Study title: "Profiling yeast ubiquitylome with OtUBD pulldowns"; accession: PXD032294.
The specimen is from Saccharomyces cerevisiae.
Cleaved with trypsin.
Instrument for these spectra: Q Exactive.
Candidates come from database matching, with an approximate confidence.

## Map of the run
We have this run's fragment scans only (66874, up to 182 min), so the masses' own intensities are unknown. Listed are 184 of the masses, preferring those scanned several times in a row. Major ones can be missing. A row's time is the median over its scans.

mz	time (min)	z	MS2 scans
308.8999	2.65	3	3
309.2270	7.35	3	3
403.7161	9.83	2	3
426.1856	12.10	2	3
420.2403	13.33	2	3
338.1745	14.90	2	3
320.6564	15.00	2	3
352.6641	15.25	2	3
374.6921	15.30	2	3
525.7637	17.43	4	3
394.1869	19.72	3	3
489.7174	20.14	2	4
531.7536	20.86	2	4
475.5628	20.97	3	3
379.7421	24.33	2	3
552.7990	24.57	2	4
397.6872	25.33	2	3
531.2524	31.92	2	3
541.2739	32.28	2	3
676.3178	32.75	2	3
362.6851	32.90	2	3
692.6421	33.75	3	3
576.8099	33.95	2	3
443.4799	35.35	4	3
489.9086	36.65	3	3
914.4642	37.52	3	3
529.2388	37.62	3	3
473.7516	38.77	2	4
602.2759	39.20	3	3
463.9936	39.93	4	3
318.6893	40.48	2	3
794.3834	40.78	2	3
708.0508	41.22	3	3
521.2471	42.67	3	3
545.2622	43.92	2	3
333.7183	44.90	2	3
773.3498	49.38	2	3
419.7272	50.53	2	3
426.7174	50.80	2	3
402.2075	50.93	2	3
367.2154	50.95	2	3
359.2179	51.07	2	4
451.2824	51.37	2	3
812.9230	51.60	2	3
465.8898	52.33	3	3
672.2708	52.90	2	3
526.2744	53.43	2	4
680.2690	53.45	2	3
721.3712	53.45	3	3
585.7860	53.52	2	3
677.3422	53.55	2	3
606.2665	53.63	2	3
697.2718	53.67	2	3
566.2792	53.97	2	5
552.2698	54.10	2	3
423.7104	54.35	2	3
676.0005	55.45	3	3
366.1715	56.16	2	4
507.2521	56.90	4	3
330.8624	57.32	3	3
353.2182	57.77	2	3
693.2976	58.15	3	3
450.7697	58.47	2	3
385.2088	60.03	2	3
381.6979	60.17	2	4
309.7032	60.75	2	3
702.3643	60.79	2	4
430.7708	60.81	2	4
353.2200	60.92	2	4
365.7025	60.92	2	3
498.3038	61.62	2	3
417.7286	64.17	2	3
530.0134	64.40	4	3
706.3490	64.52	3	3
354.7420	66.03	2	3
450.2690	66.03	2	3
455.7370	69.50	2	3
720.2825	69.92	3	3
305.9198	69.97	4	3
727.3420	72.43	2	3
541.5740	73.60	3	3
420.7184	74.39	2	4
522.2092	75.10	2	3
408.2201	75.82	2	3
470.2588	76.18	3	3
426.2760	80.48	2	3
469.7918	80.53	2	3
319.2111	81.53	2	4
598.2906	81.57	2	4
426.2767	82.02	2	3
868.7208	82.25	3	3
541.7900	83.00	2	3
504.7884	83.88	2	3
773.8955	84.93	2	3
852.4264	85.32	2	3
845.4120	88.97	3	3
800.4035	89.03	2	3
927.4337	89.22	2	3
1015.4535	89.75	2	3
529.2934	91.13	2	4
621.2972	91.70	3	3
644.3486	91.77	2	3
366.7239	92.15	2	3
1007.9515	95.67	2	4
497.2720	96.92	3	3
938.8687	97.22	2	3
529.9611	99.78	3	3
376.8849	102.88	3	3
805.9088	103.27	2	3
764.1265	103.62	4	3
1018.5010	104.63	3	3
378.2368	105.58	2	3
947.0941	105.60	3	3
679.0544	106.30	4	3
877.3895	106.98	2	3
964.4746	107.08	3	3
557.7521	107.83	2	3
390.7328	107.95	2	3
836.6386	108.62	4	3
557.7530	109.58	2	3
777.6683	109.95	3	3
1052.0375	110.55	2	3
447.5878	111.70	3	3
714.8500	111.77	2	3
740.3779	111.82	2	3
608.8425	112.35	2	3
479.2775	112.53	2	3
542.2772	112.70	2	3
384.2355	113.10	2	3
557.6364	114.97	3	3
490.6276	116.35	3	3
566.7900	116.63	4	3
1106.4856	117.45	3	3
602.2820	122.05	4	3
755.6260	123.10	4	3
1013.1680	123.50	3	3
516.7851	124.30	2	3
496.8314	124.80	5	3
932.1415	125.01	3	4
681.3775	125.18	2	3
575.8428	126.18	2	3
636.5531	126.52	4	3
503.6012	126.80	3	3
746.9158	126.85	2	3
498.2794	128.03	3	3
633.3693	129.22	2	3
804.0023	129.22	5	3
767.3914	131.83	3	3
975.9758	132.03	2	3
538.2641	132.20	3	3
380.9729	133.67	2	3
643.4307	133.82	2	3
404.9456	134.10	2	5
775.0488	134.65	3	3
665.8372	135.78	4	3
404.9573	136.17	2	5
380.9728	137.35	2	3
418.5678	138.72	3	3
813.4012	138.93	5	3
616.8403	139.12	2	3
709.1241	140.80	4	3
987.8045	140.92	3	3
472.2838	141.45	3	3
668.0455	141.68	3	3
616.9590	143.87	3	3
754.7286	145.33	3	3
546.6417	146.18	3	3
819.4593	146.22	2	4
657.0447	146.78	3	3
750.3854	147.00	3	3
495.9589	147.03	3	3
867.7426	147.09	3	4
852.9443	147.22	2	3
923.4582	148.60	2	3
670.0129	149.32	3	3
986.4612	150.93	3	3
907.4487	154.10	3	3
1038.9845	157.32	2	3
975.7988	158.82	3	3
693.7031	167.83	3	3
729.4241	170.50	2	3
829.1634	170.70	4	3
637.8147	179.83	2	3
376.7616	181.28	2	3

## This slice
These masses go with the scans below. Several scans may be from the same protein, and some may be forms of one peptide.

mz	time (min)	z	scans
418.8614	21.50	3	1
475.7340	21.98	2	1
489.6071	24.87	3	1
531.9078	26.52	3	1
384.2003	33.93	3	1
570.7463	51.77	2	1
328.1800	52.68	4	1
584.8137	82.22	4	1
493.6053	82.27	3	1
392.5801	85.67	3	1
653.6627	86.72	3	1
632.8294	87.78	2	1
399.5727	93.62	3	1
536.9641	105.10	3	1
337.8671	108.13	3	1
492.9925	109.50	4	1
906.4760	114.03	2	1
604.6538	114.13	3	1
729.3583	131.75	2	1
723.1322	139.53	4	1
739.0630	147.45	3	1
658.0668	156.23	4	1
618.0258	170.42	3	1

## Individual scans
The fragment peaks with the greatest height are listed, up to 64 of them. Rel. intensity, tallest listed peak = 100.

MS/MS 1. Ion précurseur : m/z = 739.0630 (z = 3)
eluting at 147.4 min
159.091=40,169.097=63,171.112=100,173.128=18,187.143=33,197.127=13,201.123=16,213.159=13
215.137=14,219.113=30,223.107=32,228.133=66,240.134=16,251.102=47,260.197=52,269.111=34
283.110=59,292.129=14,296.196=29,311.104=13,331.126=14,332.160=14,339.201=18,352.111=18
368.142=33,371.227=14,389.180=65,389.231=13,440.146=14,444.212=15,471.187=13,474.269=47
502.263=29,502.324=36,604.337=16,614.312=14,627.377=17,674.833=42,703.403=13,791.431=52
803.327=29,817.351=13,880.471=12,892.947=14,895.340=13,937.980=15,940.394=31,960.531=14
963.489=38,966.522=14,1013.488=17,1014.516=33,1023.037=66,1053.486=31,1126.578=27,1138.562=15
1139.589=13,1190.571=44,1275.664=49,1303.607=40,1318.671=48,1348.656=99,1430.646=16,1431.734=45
Top hit: AVGLDSQLLKDDSEEILEIK (0.99)
Source protein: E3 ubiquitin-protein ligase linker protein MMS1 (MMS1, Q06211)
Ion assignments:
- b2, 171.112
- b3, 228.133
- y2, 260.197
- internal-DSQ, 331.126
- y3-H2O, 371.227
- y4, 502.324
- y15++, 880.471
- y16++, 937.980
- y8, 960.531
- y18-NH3++, 1014.516
- y18++, 1023.037
- y10, 1190.571
- y11, 1318.671
- y12, 1431.734

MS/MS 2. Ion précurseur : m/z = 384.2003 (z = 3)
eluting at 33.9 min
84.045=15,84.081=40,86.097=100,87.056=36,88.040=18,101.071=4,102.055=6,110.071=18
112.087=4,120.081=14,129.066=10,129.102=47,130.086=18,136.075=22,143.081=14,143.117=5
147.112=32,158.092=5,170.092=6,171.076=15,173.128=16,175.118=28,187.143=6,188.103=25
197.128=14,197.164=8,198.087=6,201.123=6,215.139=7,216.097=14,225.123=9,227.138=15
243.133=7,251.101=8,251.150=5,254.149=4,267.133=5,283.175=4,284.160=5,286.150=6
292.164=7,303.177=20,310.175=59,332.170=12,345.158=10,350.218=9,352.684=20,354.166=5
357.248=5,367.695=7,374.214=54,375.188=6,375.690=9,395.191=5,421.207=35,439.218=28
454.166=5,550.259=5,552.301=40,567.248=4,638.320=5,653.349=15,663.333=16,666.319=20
Top hit: unassigned

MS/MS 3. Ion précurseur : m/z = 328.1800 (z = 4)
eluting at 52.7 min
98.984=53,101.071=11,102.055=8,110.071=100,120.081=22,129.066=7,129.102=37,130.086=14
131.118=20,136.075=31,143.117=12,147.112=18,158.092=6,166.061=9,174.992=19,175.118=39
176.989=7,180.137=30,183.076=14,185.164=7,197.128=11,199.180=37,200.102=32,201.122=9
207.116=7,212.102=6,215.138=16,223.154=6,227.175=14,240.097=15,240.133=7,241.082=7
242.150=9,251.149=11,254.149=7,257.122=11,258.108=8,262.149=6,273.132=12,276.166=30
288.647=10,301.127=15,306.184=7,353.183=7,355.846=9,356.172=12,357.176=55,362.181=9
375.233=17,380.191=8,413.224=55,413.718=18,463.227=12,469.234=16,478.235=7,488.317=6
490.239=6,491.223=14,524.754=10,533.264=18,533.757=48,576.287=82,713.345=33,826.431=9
Top hit: LLQEIHYHTR (0.99)
Source protein: Replication factor C subunit 1 (RFC1, P38630)
Ion assignments:
- immonium Q, 101.071
- immonium E, 102.055
- immonium H, 110.071
- immonium Y, 136.075
- y1-NH3, 158.092
- y1, 175.118
- a2, 199.180
- y3++, 207.116
- internal-IH-CO, 223.154
- b2, 227.175
- internal-QE-H2O, 240.097
- internal-LQ, 242.150
- internal-IH, 251.149
- internal-QE, 258.108
- internal-HY-CO, 273.132
- y2, 276.166
- y4++, 288.647
- internal-HY, 301.127
- y5++, 357.176
- internal-EIH-H2O, 362.181
- internal-EIH, 380.191
- y3, 413.224
- y6++, 413.718
- y7-H2O++, 469.234
- y7++, 478.235
- y8-H2O++, 533.264
- y8-NH3++, 533.757
- y4, 576.287
- y5, 713.345
- y6, 826.431

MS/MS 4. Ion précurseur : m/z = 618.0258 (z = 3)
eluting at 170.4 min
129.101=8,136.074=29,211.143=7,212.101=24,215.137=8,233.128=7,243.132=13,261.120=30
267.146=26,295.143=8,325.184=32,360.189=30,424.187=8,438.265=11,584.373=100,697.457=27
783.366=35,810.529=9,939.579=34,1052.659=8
Top hit: none found

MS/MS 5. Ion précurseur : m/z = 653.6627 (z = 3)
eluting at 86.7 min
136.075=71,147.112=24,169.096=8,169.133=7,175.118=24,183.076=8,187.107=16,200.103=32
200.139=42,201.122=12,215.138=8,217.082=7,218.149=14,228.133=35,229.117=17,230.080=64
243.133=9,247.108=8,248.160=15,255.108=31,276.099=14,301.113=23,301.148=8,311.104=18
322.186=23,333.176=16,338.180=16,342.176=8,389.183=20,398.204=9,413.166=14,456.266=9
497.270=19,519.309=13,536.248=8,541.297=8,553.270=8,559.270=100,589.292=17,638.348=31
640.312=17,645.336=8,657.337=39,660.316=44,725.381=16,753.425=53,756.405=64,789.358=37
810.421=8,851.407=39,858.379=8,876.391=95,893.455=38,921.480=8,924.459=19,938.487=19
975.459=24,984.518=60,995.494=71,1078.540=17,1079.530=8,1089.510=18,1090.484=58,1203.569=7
Top hit: KMPVSNVIDVSETPEGEK (0.99)
Source protein: Replication factor C subunit 1 (RFC1, P38630)
Ion assignments:
- y1, 147.112
- internal-VSN, 301.148
- y3, 333.176
- internal-PVSN, 398.204
- internal-PEGE, 413.166
- b4, 456.266
- internal-PVSNV, 497.270
- y5, 559.270
- b6-NH3, 640.312
- b6, 657.337
- y6, 660.316
- b7, 756.405
- y7, 789.358
- y8-H2O, 858.379
- y8, 876.391
- y9, 975.459
- b9, 984.518
- y10, 1090.484
- y11, 1203.569

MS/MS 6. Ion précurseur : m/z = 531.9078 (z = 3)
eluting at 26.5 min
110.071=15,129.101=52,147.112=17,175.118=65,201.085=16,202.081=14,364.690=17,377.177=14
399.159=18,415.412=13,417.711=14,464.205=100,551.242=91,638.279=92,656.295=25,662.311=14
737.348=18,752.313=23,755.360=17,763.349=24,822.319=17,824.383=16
Top hit: SSSHIGSVSNSSSSDR (0.99)
Source protein: Nitrogen permease reactivator protein (NPR1, P22211)
Ion assignments:
- immonium H, 110.071
- y1, 175.118
- internal-SN, 202.081
- y3, 377.177
- b4, 399.159
- y4, 464.205
- y5, 551.242
- y6, 638.279
- b7, 656.295
- b8-H2O, 737.348
- y7, 752.313
- b8, 755.360
- y8-NH3, 822.319
- b9-H2O, 824.383

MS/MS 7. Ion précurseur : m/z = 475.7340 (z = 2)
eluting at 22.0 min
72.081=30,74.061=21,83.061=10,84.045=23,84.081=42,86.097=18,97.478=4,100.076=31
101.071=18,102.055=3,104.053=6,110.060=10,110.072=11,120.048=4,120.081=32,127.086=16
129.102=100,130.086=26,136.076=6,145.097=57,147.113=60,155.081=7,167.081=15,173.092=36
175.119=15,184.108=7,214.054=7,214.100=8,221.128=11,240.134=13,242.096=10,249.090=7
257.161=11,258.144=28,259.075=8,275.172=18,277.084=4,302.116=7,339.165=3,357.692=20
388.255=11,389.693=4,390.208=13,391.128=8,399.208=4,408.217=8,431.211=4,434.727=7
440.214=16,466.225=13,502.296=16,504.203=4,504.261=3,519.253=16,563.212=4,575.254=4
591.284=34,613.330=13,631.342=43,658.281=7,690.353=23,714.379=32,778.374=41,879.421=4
Top hit: ATM(+15.99)ENIQK (0.99)
Source protein: Signal recognition particle subunit SRP54 (SRP54, P20424)
Ion assignments:
- immonium T, 74.061
- immonium E-H2O, 84.045
- immonium K-NH3, 84.081
- immonium L/I, 86.097
- immonium Q, 101.071
- immonium E, 102.055
- immonium M, 104.053
- y1-H2O, 129.102
- y1-NH3, 130.086
- a2, 145.097
- y1, 147.113
- b2-H2O, 155.081
- b2, 173.092
- y2-H2O, 257.161
- y2-NH3, 258.144
- y2, 275.172
- b3-H2O, 302.116
- y6-CH4SO++, 357.692
- y3, 388.255
- y6++, 389.693
- internal-M(+15.99)EN, 391.128
- y7-CH4SO++, 408.217
- y7-H2O++, 431.211
- y7++, 440.214
- y4, 502.296
- b5, 563.212
- y5-H2O, 613.330
- y5, 631.342
- b6-H2O, 658.281
- y6-CH4SO, 714.379
- y6, 778.374
- y7, 879.421

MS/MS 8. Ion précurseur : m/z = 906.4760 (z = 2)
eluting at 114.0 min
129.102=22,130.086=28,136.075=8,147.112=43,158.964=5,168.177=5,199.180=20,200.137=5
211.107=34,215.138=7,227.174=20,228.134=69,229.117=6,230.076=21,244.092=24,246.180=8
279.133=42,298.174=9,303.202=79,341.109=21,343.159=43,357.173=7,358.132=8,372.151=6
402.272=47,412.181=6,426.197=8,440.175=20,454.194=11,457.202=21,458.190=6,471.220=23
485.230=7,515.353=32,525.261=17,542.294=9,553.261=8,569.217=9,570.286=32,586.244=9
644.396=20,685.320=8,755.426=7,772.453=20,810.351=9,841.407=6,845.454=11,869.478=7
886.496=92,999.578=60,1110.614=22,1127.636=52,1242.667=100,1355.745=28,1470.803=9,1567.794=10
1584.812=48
Top hit: VQDNLDQLNQELVGVK (0.99)
Source protein: Protein transport protein SEC22 (SEC22, P22214)
Ion assignments:
- y1-H2O, 129.102
- y1-NH3, 130.086
- y1, 147.112
- a2, 200.137
- b2-NH3, 211.107
- b2, 228.134
- internal-LD, 229.117
- internal-DN, 230.076
- internal-QD, 244.092
- y2, 246.180
- y3, 303.202
- b3, 343.159
- internal-LDQ, 357.173
- internal-QDN, 358.132
- internal-NQE, 372.151
- y4, 402.272
- b4-NH3, 440.175
- b4, 457.202
- internal-QDNL, 471.220
- internal-LNQE, 485.230
- y5, 515.353
- a5, 542.294
- b5-NH3, 553.261
- b5, 570.286
- y6, 644.396
- y7-NH3, 755.426
- y7, 772.453
- y8, 886.496
- y9, 999.578
- y10-NH3, 1110.614
- y10, 1127.636
- y11, 1242.667
- y12, 1355.745
- y14-NH3, 1567.794
- y14, 1584.812

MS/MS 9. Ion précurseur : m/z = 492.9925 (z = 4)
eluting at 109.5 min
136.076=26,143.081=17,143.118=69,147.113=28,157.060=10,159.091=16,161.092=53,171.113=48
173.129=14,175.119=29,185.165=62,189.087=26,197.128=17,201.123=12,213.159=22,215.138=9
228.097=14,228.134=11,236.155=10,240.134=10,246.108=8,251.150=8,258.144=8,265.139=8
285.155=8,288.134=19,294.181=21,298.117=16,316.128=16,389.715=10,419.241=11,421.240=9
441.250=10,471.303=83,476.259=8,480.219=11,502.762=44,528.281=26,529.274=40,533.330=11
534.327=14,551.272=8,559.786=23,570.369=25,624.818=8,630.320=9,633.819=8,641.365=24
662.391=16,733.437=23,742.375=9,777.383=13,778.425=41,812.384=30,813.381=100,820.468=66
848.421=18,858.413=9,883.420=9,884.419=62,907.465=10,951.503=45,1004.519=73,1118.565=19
Top hit: no peptide assigned
Some peaks fit a peptide that may have been co-isolated: TSGINPEHLSFFK, 3+, precursor 492.92. Ions: y1 147.113, b2 189.087, b3 246.108, y2 294.181, y3 441.250, y4 528.281, y5 641.365, y6 778.425, y7 907.465, y8 1004.519, y9 1118.565

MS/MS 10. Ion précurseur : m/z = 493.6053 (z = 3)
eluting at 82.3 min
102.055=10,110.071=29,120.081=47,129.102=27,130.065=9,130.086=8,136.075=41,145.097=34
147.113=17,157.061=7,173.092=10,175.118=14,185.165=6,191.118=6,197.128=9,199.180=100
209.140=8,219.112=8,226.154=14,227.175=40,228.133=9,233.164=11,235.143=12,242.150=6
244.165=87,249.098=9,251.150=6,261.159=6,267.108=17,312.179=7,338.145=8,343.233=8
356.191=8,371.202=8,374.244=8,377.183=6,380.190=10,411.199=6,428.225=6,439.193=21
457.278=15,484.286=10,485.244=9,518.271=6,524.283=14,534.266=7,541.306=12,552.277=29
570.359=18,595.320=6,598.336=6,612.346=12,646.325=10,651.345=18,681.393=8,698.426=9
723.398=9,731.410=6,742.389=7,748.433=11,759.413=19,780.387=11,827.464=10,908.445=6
Top hit: no peptide assigned

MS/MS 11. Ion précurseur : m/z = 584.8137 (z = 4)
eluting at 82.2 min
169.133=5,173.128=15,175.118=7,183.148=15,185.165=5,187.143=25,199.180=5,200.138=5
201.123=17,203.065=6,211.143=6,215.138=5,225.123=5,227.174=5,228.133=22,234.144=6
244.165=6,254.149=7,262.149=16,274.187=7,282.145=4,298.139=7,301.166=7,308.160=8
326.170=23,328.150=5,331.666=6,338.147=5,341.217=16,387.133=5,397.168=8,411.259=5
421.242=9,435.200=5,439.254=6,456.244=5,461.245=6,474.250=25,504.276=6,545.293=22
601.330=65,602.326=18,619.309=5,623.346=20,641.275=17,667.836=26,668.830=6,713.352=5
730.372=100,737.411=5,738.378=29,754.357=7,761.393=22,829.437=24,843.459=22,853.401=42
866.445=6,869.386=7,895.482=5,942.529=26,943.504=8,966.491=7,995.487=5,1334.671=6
Top hit: IPAEHLNVKPLEEQHPLESR (0.99)
Source protein: Oxysterol-binding protein homolog 4 (KES1, P35844)
Ion assignments:
- y1, 175.118
- a2, 183.148
- b2, 211.143
- y2, 262.149
- internal-PAE, 298.139
- y5++, 301.166
- internal-AEH, 338.147
- internal-PAEH, 435.200
- y4, 504.276
- y5, 601.330
- y10++, 619.309
- y11++, 667.836
- y14-H2O++, 829.437
- y7, 866.445
- y8, 995.487
- y11, 1334.671

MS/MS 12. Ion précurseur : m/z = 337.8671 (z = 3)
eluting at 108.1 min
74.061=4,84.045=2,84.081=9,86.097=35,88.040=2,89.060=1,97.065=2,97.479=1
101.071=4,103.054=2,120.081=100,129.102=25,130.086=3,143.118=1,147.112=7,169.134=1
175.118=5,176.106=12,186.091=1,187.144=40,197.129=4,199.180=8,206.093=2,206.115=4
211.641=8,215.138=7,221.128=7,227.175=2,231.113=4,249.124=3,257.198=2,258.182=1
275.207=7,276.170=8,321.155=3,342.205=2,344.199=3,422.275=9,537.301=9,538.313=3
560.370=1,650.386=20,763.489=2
Top hit: FTLLDFKK (0.99)
Source protein: Signal recognition particle subunit SRP54 (SRP54, P20424)
Ion assignments:
- y1++, 74.061
- immonium K-NH3, 84.081
- immonium L/I, 86.097
- immonium D, 88.040
- immonium F, 120.081
- y1-H2O, 129.102
- y1-NH3, 130.086
- y1, 147.112
- internal-TL-CO, 187.144
- internal-TL-H2O, 197.129
- internal-LL-CO, 199.180
- y3++, 211.641
- internal-TL, 215.138
- a2, 221.128
- internal-LL, 227.175
- b2-H2O, 231.113
- b2, 249.124
- y2-H2O, 257.198
- y2-NH3, 258.182
- y2, 275.207
- internal-FK, 276.170
- b3-H2O, 344.199
- y3, 422.275
- y4, 537.301
- y5, 650.386

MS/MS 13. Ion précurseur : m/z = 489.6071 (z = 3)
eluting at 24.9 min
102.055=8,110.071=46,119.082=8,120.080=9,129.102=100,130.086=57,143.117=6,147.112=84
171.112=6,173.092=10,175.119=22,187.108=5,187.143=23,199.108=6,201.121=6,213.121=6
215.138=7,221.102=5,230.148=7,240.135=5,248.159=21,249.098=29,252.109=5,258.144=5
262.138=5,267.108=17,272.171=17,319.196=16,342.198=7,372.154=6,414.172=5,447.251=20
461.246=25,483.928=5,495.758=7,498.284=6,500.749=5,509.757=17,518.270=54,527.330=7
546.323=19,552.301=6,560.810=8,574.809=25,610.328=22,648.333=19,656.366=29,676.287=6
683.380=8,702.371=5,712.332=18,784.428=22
Top hit: RKLEEQHNIATK (0.99)
Source protein: Replication factor C subunit 1 (RFC1, P38630)
Ion assignments:
- immonium E, 102.055
- immonium H, 110.071
- y1-H2O, 129.102
- y1-NH3, 130.086
- y1, 147.112
- internal-AT, 173.092
- y2-H2O, 230.148
- y2, 248.159
- internal-HN, 252.109
- y3, 319.196
- y6++, 342.198
- b7++, 461.246
- precursor-NH3+++, 483.928
- b8-NH3++, 509.757
- b8++, 518.270
- b4, 527.330
- y5, 546.323
- b9++, 574.809
- b10++, 610.328
- b5, 656.366
- y6, 683.380
- b6, 784.428

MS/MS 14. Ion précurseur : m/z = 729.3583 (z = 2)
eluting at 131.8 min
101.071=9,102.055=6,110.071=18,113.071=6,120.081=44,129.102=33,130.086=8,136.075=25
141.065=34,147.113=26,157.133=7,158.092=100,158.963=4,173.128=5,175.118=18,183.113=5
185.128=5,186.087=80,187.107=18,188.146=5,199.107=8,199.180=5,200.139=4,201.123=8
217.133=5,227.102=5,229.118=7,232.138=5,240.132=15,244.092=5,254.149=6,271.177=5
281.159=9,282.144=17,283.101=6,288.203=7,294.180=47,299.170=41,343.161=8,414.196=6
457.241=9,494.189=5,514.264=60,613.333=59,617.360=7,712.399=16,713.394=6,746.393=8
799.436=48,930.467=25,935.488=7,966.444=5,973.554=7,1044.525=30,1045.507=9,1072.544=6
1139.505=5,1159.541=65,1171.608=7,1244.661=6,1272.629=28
Top hit: NALDNMSVVGYFK (0.99)
Source protein: Replication factor C subunit 1 (RFC1, P38630)
Ion assignments:
- immonium F, 120.081
- y1-H2O, 129.102
- y1-NH3, 130.086
- immonium Y, 136.075
- y1, 147.113
- internal-AL-CO, 157.133
- a2, 158.092
- internal-AL, 185.128
- b2, 186.087
- internal-SV, 187.107
- internal-LD-CO, 201.123
- internal-LD, 229.118
- a3, 271.177
- b3-H2O, 281.159
- b3-NH3, 282.144
- y2, 294.180
- b3, 299.170
- internal-LDN, 343.161
- b4, 414.196
- y3, 457.241
- y4, 514.264
- y5, 613.333
- y6, 712.399
- y7, 799.436
- y8, 930.467
- y9, 1044.525
- y10, 1159.541
- y11, 1272.629

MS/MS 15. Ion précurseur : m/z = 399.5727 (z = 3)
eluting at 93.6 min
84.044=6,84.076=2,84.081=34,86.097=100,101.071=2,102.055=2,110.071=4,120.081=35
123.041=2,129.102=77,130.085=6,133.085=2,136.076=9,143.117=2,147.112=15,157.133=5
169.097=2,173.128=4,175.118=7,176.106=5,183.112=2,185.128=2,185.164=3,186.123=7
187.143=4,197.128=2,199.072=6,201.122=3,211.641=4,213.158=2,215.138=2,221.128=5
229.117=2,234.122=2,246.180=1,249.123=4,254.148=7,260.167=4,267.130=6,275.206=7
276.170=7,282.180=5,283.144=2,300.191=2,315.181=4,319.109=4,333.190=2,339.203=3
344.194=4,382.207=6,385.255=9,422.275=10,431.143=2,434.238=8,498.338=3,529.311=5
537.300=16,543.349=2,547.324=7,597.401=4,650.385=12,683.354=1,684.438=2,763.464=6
Relative to scan 12, the neutral mass is about 185.12 Da heavier. Recurring here: that scan's y1, y2, y3, y3++, y4 and y5. Shifted by that mass: that scan's b2 to 434.238 (b4 here).
Top hit: GKFTLLDFKK (0.99)
Source protein: Signal recognition particle subunit SRP54 (SRP54, P20424)
Ion assignments:
- immonium K-NH3, 84.081
- immonium L/I, 86.097
- immonium F, 120.081
- y1-H2O, 129.102
- y1-NH3, 130.085
- y1, 147.112
- b2-NH3, 169.097
- b2, 186.123
- internal-TL-CO, 187.143
- internal-TL-H2O, 197.128
- internal-LD-CO, 201.122
- y3++, 211.641
- internal-TL, 215.138
- internal-FT-CO, 221.128
- internal-LD, 229.117
- internal-FT, 249.123
- y2, 275.206
- internal-KF, 276.170
- b3-H2O, 315.181
- b3, 333.190
- y3, 422.275
- b4, 434.238
- b5-H2O, 529.311
- y4, 537.300
- b5, 547.324
- y5, 650.385
- y6, 763.464

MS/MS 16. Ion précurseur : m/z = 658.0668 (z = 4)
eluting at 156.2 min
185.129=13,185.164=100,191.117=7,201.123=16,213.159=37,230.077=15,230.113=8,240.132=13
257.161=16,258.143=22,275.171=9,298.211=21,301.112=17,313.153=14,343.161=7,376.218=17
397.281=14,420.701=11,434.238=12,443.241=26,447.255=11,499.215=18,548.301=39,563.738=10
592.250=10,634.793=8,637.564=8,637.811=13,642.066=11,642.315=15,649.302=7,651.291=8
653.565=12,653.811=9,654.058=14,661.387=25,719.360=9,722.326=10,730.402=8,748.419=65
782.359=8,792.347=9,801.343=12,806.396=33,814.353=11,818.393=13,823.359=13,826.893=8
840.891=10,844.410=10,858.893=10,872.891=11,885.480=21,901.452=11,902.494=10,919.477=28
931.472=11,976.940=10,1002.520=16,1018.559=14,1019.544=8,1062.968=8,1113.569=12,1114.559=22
Top hit: no peptide assigned

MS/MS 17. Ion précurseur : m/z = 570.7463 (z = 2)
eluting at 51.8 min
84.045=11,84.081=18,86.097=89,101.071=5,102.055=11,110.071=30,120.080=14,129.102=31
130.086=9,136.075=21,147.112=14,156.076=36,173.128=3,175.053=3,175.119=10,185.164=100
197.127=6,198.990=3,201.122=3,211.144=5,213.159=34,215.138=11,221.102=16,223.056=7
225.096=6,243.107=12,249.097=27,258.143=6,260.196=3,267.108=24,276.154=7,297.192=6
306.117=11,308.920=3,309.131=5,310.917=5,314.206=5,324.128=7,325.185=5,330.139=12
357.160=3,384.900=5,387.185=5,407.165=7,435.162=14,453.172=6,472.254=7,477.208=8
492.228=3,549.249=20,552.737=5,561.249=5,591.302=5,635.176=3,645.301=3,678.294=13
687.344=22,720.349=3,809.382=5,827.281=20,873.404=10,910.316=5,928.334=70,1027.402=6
Top hit: LVTC(+45.99)EGSEEK (0.90)
Source protein: Signal recognition particle subunit SRP54 (SRP54, P20424)
Ion assignments:
- immonium E-H2O, 84.045
- immonium K-NH3, 84.081
- immonium L/I, 86.097
- immonium E, 102.055
- y1-H2O, 129.102
- y1-NH3, 130.086
- y1, 147.112
- internal-VT-CO, 173.128
- a2, 185.164
- internal-VT, 201.122
- b2, 213.159
- y2-H2O, 258.143
- y2, 276.154
- b3, 314.206
- y3-H2O, 387.185
- y4, 492.228
- y5, 549.249
- y6, 678.294
- y7, 827.281
- y8-H2O, 910.316
- y8, 928.334
- y9, 1027.402

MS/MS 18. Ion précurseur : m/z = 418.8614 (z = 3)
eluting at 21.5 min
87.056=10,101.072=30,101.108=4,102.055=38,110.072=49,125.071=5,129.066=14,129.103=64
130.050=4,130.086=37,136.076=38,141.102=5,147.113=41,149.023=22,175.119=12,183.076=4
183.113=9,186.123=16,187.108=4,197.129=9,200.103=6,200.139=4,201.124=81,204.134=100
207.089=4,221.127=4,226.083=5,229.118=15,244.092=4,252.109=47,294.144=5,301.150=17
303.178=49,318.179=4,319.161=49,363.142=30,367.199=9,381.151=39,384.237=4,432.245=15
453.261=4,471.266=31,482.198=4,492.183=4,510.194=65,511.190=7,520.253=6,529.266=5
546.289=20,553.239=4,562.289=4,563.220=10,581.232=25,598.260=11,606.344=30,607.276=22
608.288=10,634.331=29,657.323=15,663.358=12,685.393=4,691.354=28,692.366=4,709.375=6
Top hit: HNEEAQNLN(+0.98)GK (0.99)
Source protein: Replication factor C subunit 1 (RFC1, P38630)
Ion assignments:
- immonium N, 87.056
- immonium Q, 101.072
- immonium K, 101.108
- immonium E, 102.055
- immonium H, 110.072
- y1-H2O, 129.103
- y1-NH3, 130.086
- y1, 147.113
- y2-H2O, 186.123
- y2-NH3, 187.108
- internal-AQ, 200.103
- internal-LN(+0.98)-CO, 201.124
- y2, 204.134
- internal-NE-H2O, 226.083
- internal-LN(+0.98), 229.118
- internal-NE, 244.092
- b2, 252.109
- y3-H2O, 301.150
- y3, 319.161
- b3-H2O, 363.142
- b3, 381.151
- y4, 432.245
- a4, 482.198
- b4-H2O, 492.183
- b4, 510.194
- y5-NH3, 529.266
- y5, 546.289
- a5, 553.239
- b5-H2O, 563.220
- b5, 581.232
- y6-NH3, 657.323

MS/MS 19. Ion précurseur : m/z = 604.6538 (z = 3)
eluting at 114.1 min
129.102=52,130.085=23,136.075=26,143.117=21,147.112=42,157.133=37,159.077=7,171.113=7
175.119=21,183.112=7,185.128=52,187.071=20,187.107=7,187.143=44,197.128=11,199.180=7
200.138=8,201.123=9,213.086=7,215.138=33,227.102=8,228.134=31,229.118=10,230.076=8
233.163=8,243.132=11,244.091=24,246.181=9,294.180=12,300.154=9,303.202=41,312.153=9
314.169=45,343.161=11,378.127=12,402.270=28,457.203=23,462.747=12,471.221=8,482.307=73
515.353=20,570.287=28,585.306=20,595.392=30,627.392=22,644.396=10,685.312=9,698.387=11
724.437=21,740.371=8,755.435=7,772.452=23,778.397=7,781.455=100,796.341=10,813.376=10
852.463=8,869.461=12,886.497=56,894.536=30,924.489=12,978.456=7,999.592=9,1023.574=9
The same neutral mass as scan 8, in a different charge state and at about the same time. Shared peaks include that scan's y1, y2, y3, y4, y5, y6, y7 and y8.
Top hit: VQDNLDQLNQELVGVK (0.99)
Source protein: Protein transport protein SEC22 (SEC22, P22214)
Ion assignments:
- y1-H2O, 129.102
- y1-NH3, 130.085
- y1, 147.112
- a2, 200.138
- b2, 228.134
- y2, 246.181
- y3, 303.202
- b3, 343.161
- y4, 402.270
- b4, 457.203
- internal-QDNL, 471.221
- y5, 515.353
- b5, 570.287
- y6, 644.396
- b6, 685.312
- y7-NH3, 755.435
- y7, 772.452
- b7-NH3, 796.341
- b7, 813.376
- y8, 886.497

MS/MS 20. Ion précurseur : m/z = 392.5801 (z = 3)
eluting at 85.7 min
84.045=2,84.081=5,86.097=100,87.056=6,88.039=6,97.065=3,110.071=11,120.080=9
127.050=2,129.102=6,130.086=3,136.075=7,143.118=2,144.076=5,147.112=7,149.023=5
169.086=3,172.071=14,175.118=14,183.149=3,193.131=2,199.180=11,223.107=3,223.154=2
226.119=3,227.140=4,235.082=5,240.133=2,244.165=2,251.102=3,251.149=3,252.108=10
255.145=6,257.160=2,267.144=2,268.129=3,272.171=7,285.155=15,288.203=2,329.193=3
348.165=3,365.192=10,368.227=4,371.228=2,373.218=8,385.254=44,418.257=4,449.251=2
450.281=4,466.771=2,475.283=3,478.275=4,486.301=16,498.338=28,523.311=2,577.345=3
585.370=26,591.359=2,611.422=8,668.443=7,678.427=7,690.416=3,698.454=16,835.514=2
Top hit: LLNHLVITPR (0.99)
Source protein: E3 ubiquitin-protein ligase linker protein MMS1 (MMS1, Q06211)
Ion assignments:
- immonium L/I, 86.097
- immonium N, 87.056
- immonium H, 110.071
- y1, 175.118
- a2, 199.180
- internal-HL-CO, 223.154
- internal-HL, 251.149
- internal-NH, 252.108
- y2-NH3, 255.145
- y2, 272.171
- internal-LNH, 365.192
- y3, 373.218
- y7++, 418.257
- a4, 450.281
- y8-NH3++, 466.771
- y8++, 475.283
- b4, 478.275
- y4, 486.301
- y9-NH3++, 523.311
- y5, 585.370
- b5, 591.359
- y6, 698.454
- y7, 835.514

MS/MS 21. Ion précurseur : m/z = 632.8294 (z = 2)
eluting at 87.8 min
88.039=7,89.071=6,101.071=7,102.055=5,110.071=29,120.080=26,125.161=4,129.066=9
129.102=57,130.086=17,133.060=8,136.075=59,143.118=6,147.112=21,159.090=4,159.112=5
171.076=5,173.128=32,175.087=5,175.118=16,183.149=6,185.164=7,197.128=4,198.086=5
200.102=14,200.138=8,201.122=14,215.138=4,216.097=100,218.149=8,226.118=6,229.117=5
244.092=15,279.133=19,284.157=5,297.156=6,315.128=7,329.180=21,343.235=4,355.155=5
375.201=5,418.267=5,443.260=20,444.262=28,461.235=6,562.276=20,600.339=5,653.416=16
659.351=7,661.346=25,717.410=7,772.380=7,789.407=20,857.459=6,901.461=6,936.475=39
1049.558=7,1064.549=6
Top hit: TNIFQVTNEAK (0.99)
Source protein: Uncharacterized protein YOR342C (YOR342C, Q12182)
Ion assignments:
- immonium Q, 101.071
- immonium E, 102.055
- immonium F, 120.080
- y1-H2O, 129.102
- y1-NH3, 130.086
- y1, 147.112
- b2-H2O, 198.086
- y2-H2O, 200.138
- y2-NH3, 201.122
- b2, 216.097
- y2, 218.149
- internal-NE, 244.092
- internal-NEA, 315.128
- b3, 329.180
- internal-NIF, 375.201
- y4, 461.235
- y5, 562.276
- y6, 661.346
- y7-NH3, 772.380
- y7, 789.407
- y8, 936.475
- y9, 1049.558

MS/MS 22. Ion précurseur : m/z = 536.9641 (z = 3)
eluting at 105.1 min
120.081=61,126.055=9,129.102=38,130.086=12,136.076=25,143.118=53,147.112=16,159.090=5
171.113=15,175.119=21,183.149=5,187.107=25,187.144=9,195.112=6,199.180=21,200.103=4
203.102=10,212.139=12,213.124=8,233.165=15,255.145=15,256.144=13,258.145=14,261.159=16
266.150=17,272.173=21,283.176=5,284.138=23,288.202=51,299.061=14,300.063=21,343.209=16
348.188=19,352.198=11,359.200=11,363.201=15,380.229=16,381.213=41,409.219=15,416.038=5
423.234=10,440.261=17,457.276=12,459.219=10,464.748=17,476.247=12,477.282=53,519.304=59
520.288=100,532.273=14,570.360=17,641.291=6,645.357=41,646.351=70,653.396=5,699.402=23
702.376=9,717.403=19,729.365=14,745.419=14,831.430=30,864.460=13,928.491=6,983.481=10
Top hit: KTNIIM(+15.99)FVGLQGSGK (0.99)
Source protein: Signal recognition particle subunit SRP54 (SRP54, P20424)
Ion assignments:
- immonium F, 120.081
- y1-H2O, 129.102
- y1-NH3, 130.086
- y1, 147.112
- y2-NH3, 187.107
- b2-H2O, 212.139
- b2-NH3, 213.124
- y4, 348.188
- b6++, 359.200
- b4, 457.276
- y5-NH3, 459.219
- y5, 476.247
- b5, 570.360
- y7, 646.351
- b6-CH4SO, 653.396
- b6, 717.403
- y8, 745.419
- b7, 864.460

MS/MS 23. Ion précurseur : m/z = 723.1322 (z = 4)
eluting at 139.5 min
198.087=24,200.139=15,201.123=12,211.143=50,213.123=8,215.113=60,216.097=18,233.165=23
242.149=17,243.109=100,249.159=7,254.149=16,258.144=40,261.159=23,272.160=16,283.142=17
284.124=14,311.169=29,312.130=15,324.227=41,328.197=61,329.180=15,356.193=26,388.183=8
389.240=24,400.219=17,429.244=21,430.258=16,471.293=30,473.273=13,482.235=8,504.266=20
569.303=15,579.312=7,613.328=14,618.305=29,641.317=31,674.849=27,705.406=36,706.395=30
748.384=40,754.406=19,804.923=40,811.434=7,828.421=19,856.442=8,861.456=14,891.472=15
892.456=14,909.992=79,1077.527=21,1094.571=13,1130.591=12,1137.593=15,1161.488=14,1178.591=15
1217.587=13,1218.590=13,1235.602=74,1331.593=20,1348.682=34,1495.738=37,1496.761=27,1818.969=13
Top hit: GGGAISAVAATNTPIIFIGTGEHIHDLEK (0.99)
Source protein: Signal recognition particle subunit SRP54 (SRP54, P20424)
Ion assignments:
- internal-TN-H2O, 198.087
- internal-IS, 201.123
- internal-PI, 211.143
- a4, 215.113
- internal-TN, 216.097
- internal-IF-CO, 233.165
- internal-GAI, 242.149
- b4, 243.109
- internal-AIS-H2O, 254.149
- y2-H2O, 258.144
- internal-IF, 261.159
- internal-AIS, 272.160
- internal-PII, 324.227
- a5, 328.197
- internal-GAIS, 329.180
- b5, 356.193
- internal-ATNT, 388.183
- y3, 389.240
- internal-PIIF, 471.293
- y4, 504.266
- b8, 613.328
- y11++, 618.305
- y5, 641.317
- y12++, 674.849
- y13++, 748.384
- y6, 754.406
- y14++, 804.923
- b11, 856.442
- y15++, 861.456
- y7, 891.472
- y16++, 909.992
- y9, 1077.527
- y20-H2O++, 1094.571
- y21-NH3++, 1130.591
- y10, 1178.591
- y11-H2O, 1217.587
- y11-NH3, 1218.590
- y11, 1235.602
- y12, 1348.682
- y13, 1495.738
- y16, 1818.969

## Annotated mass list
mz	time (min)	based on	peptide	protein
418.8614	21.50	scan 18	HNEEAQNLN(+0.98)GK	RFC1
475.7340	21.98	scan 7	ATM(+15.99)ENIQK	SRP54
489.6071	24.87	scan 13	RKLEEQHNIATK	RFC1
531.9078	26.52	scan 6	SSSHIGSVSNSSSSDR	NPR1
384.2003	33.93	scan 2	unknown	-
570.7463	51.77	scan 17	LVTC(+45.99)EGSEEK	SRP54
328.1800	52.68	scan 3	LLQEIHYHTR	RFC1
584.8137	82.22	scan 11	IPAEHLNVKPLEEQHPLESR	KES1
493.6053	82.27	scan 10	unknown	-
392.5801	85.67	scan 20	LLNHLVITPR	MMS1
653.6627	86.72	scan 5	KMPVSNVIDVSETPEGEK	RFC1
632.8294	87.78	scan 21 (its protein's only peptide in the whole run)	TNIFQVTNEAK	YOR342C (rests on one peptide)
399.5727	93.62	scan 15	GKFTLLDFKK	SRP54
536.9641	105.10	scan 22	KTNIIM(+15.99)FVGLQGSGK	SRP54
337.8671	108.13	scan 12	FTLLDFKK	SRP54
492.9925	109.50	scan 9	unknown	-
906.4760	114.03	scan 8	VQDNLDQLNQELVGVK	SEC22
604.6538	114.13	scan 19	VQDNLDQLNQELVGVK	SEC22
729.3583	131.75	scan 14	NALDNMSVVGYFK	RFC1
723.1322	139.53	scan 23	GGGAISAVAATNTPIIFIGTGEHIHDLEK	SRP54
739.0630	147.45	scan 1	AVGLDSQLLKDDSEEILEIK	MMS1
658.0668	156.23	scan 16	unknown	-
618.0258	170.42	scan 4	unknown	-

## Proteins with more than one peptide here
- Scans 1 and 20: 2 peptides of E3 ubiquitin-protein ligase linker protein MMS1 (MMS1, Q06211). These scans cover residues 984-1003 and 1055-1064 of its 1407 residues.
- Scans 3, 5, 13, 14 and 18: 5 peptides of Replication factor C subunit 1 (RFC1, P38630). These scans cover residues 51-68, 248-259, 394-417 and 682-691 of its 861 residues.
- Scans 7, 12, 15, 17, 22 and 23: 6 peptides of Signal recognition particle subunit SRP54 (SRP54, P20424). These scans cover residues 91-100, 108-122, 264-292 and 326-343 of its 541 residues.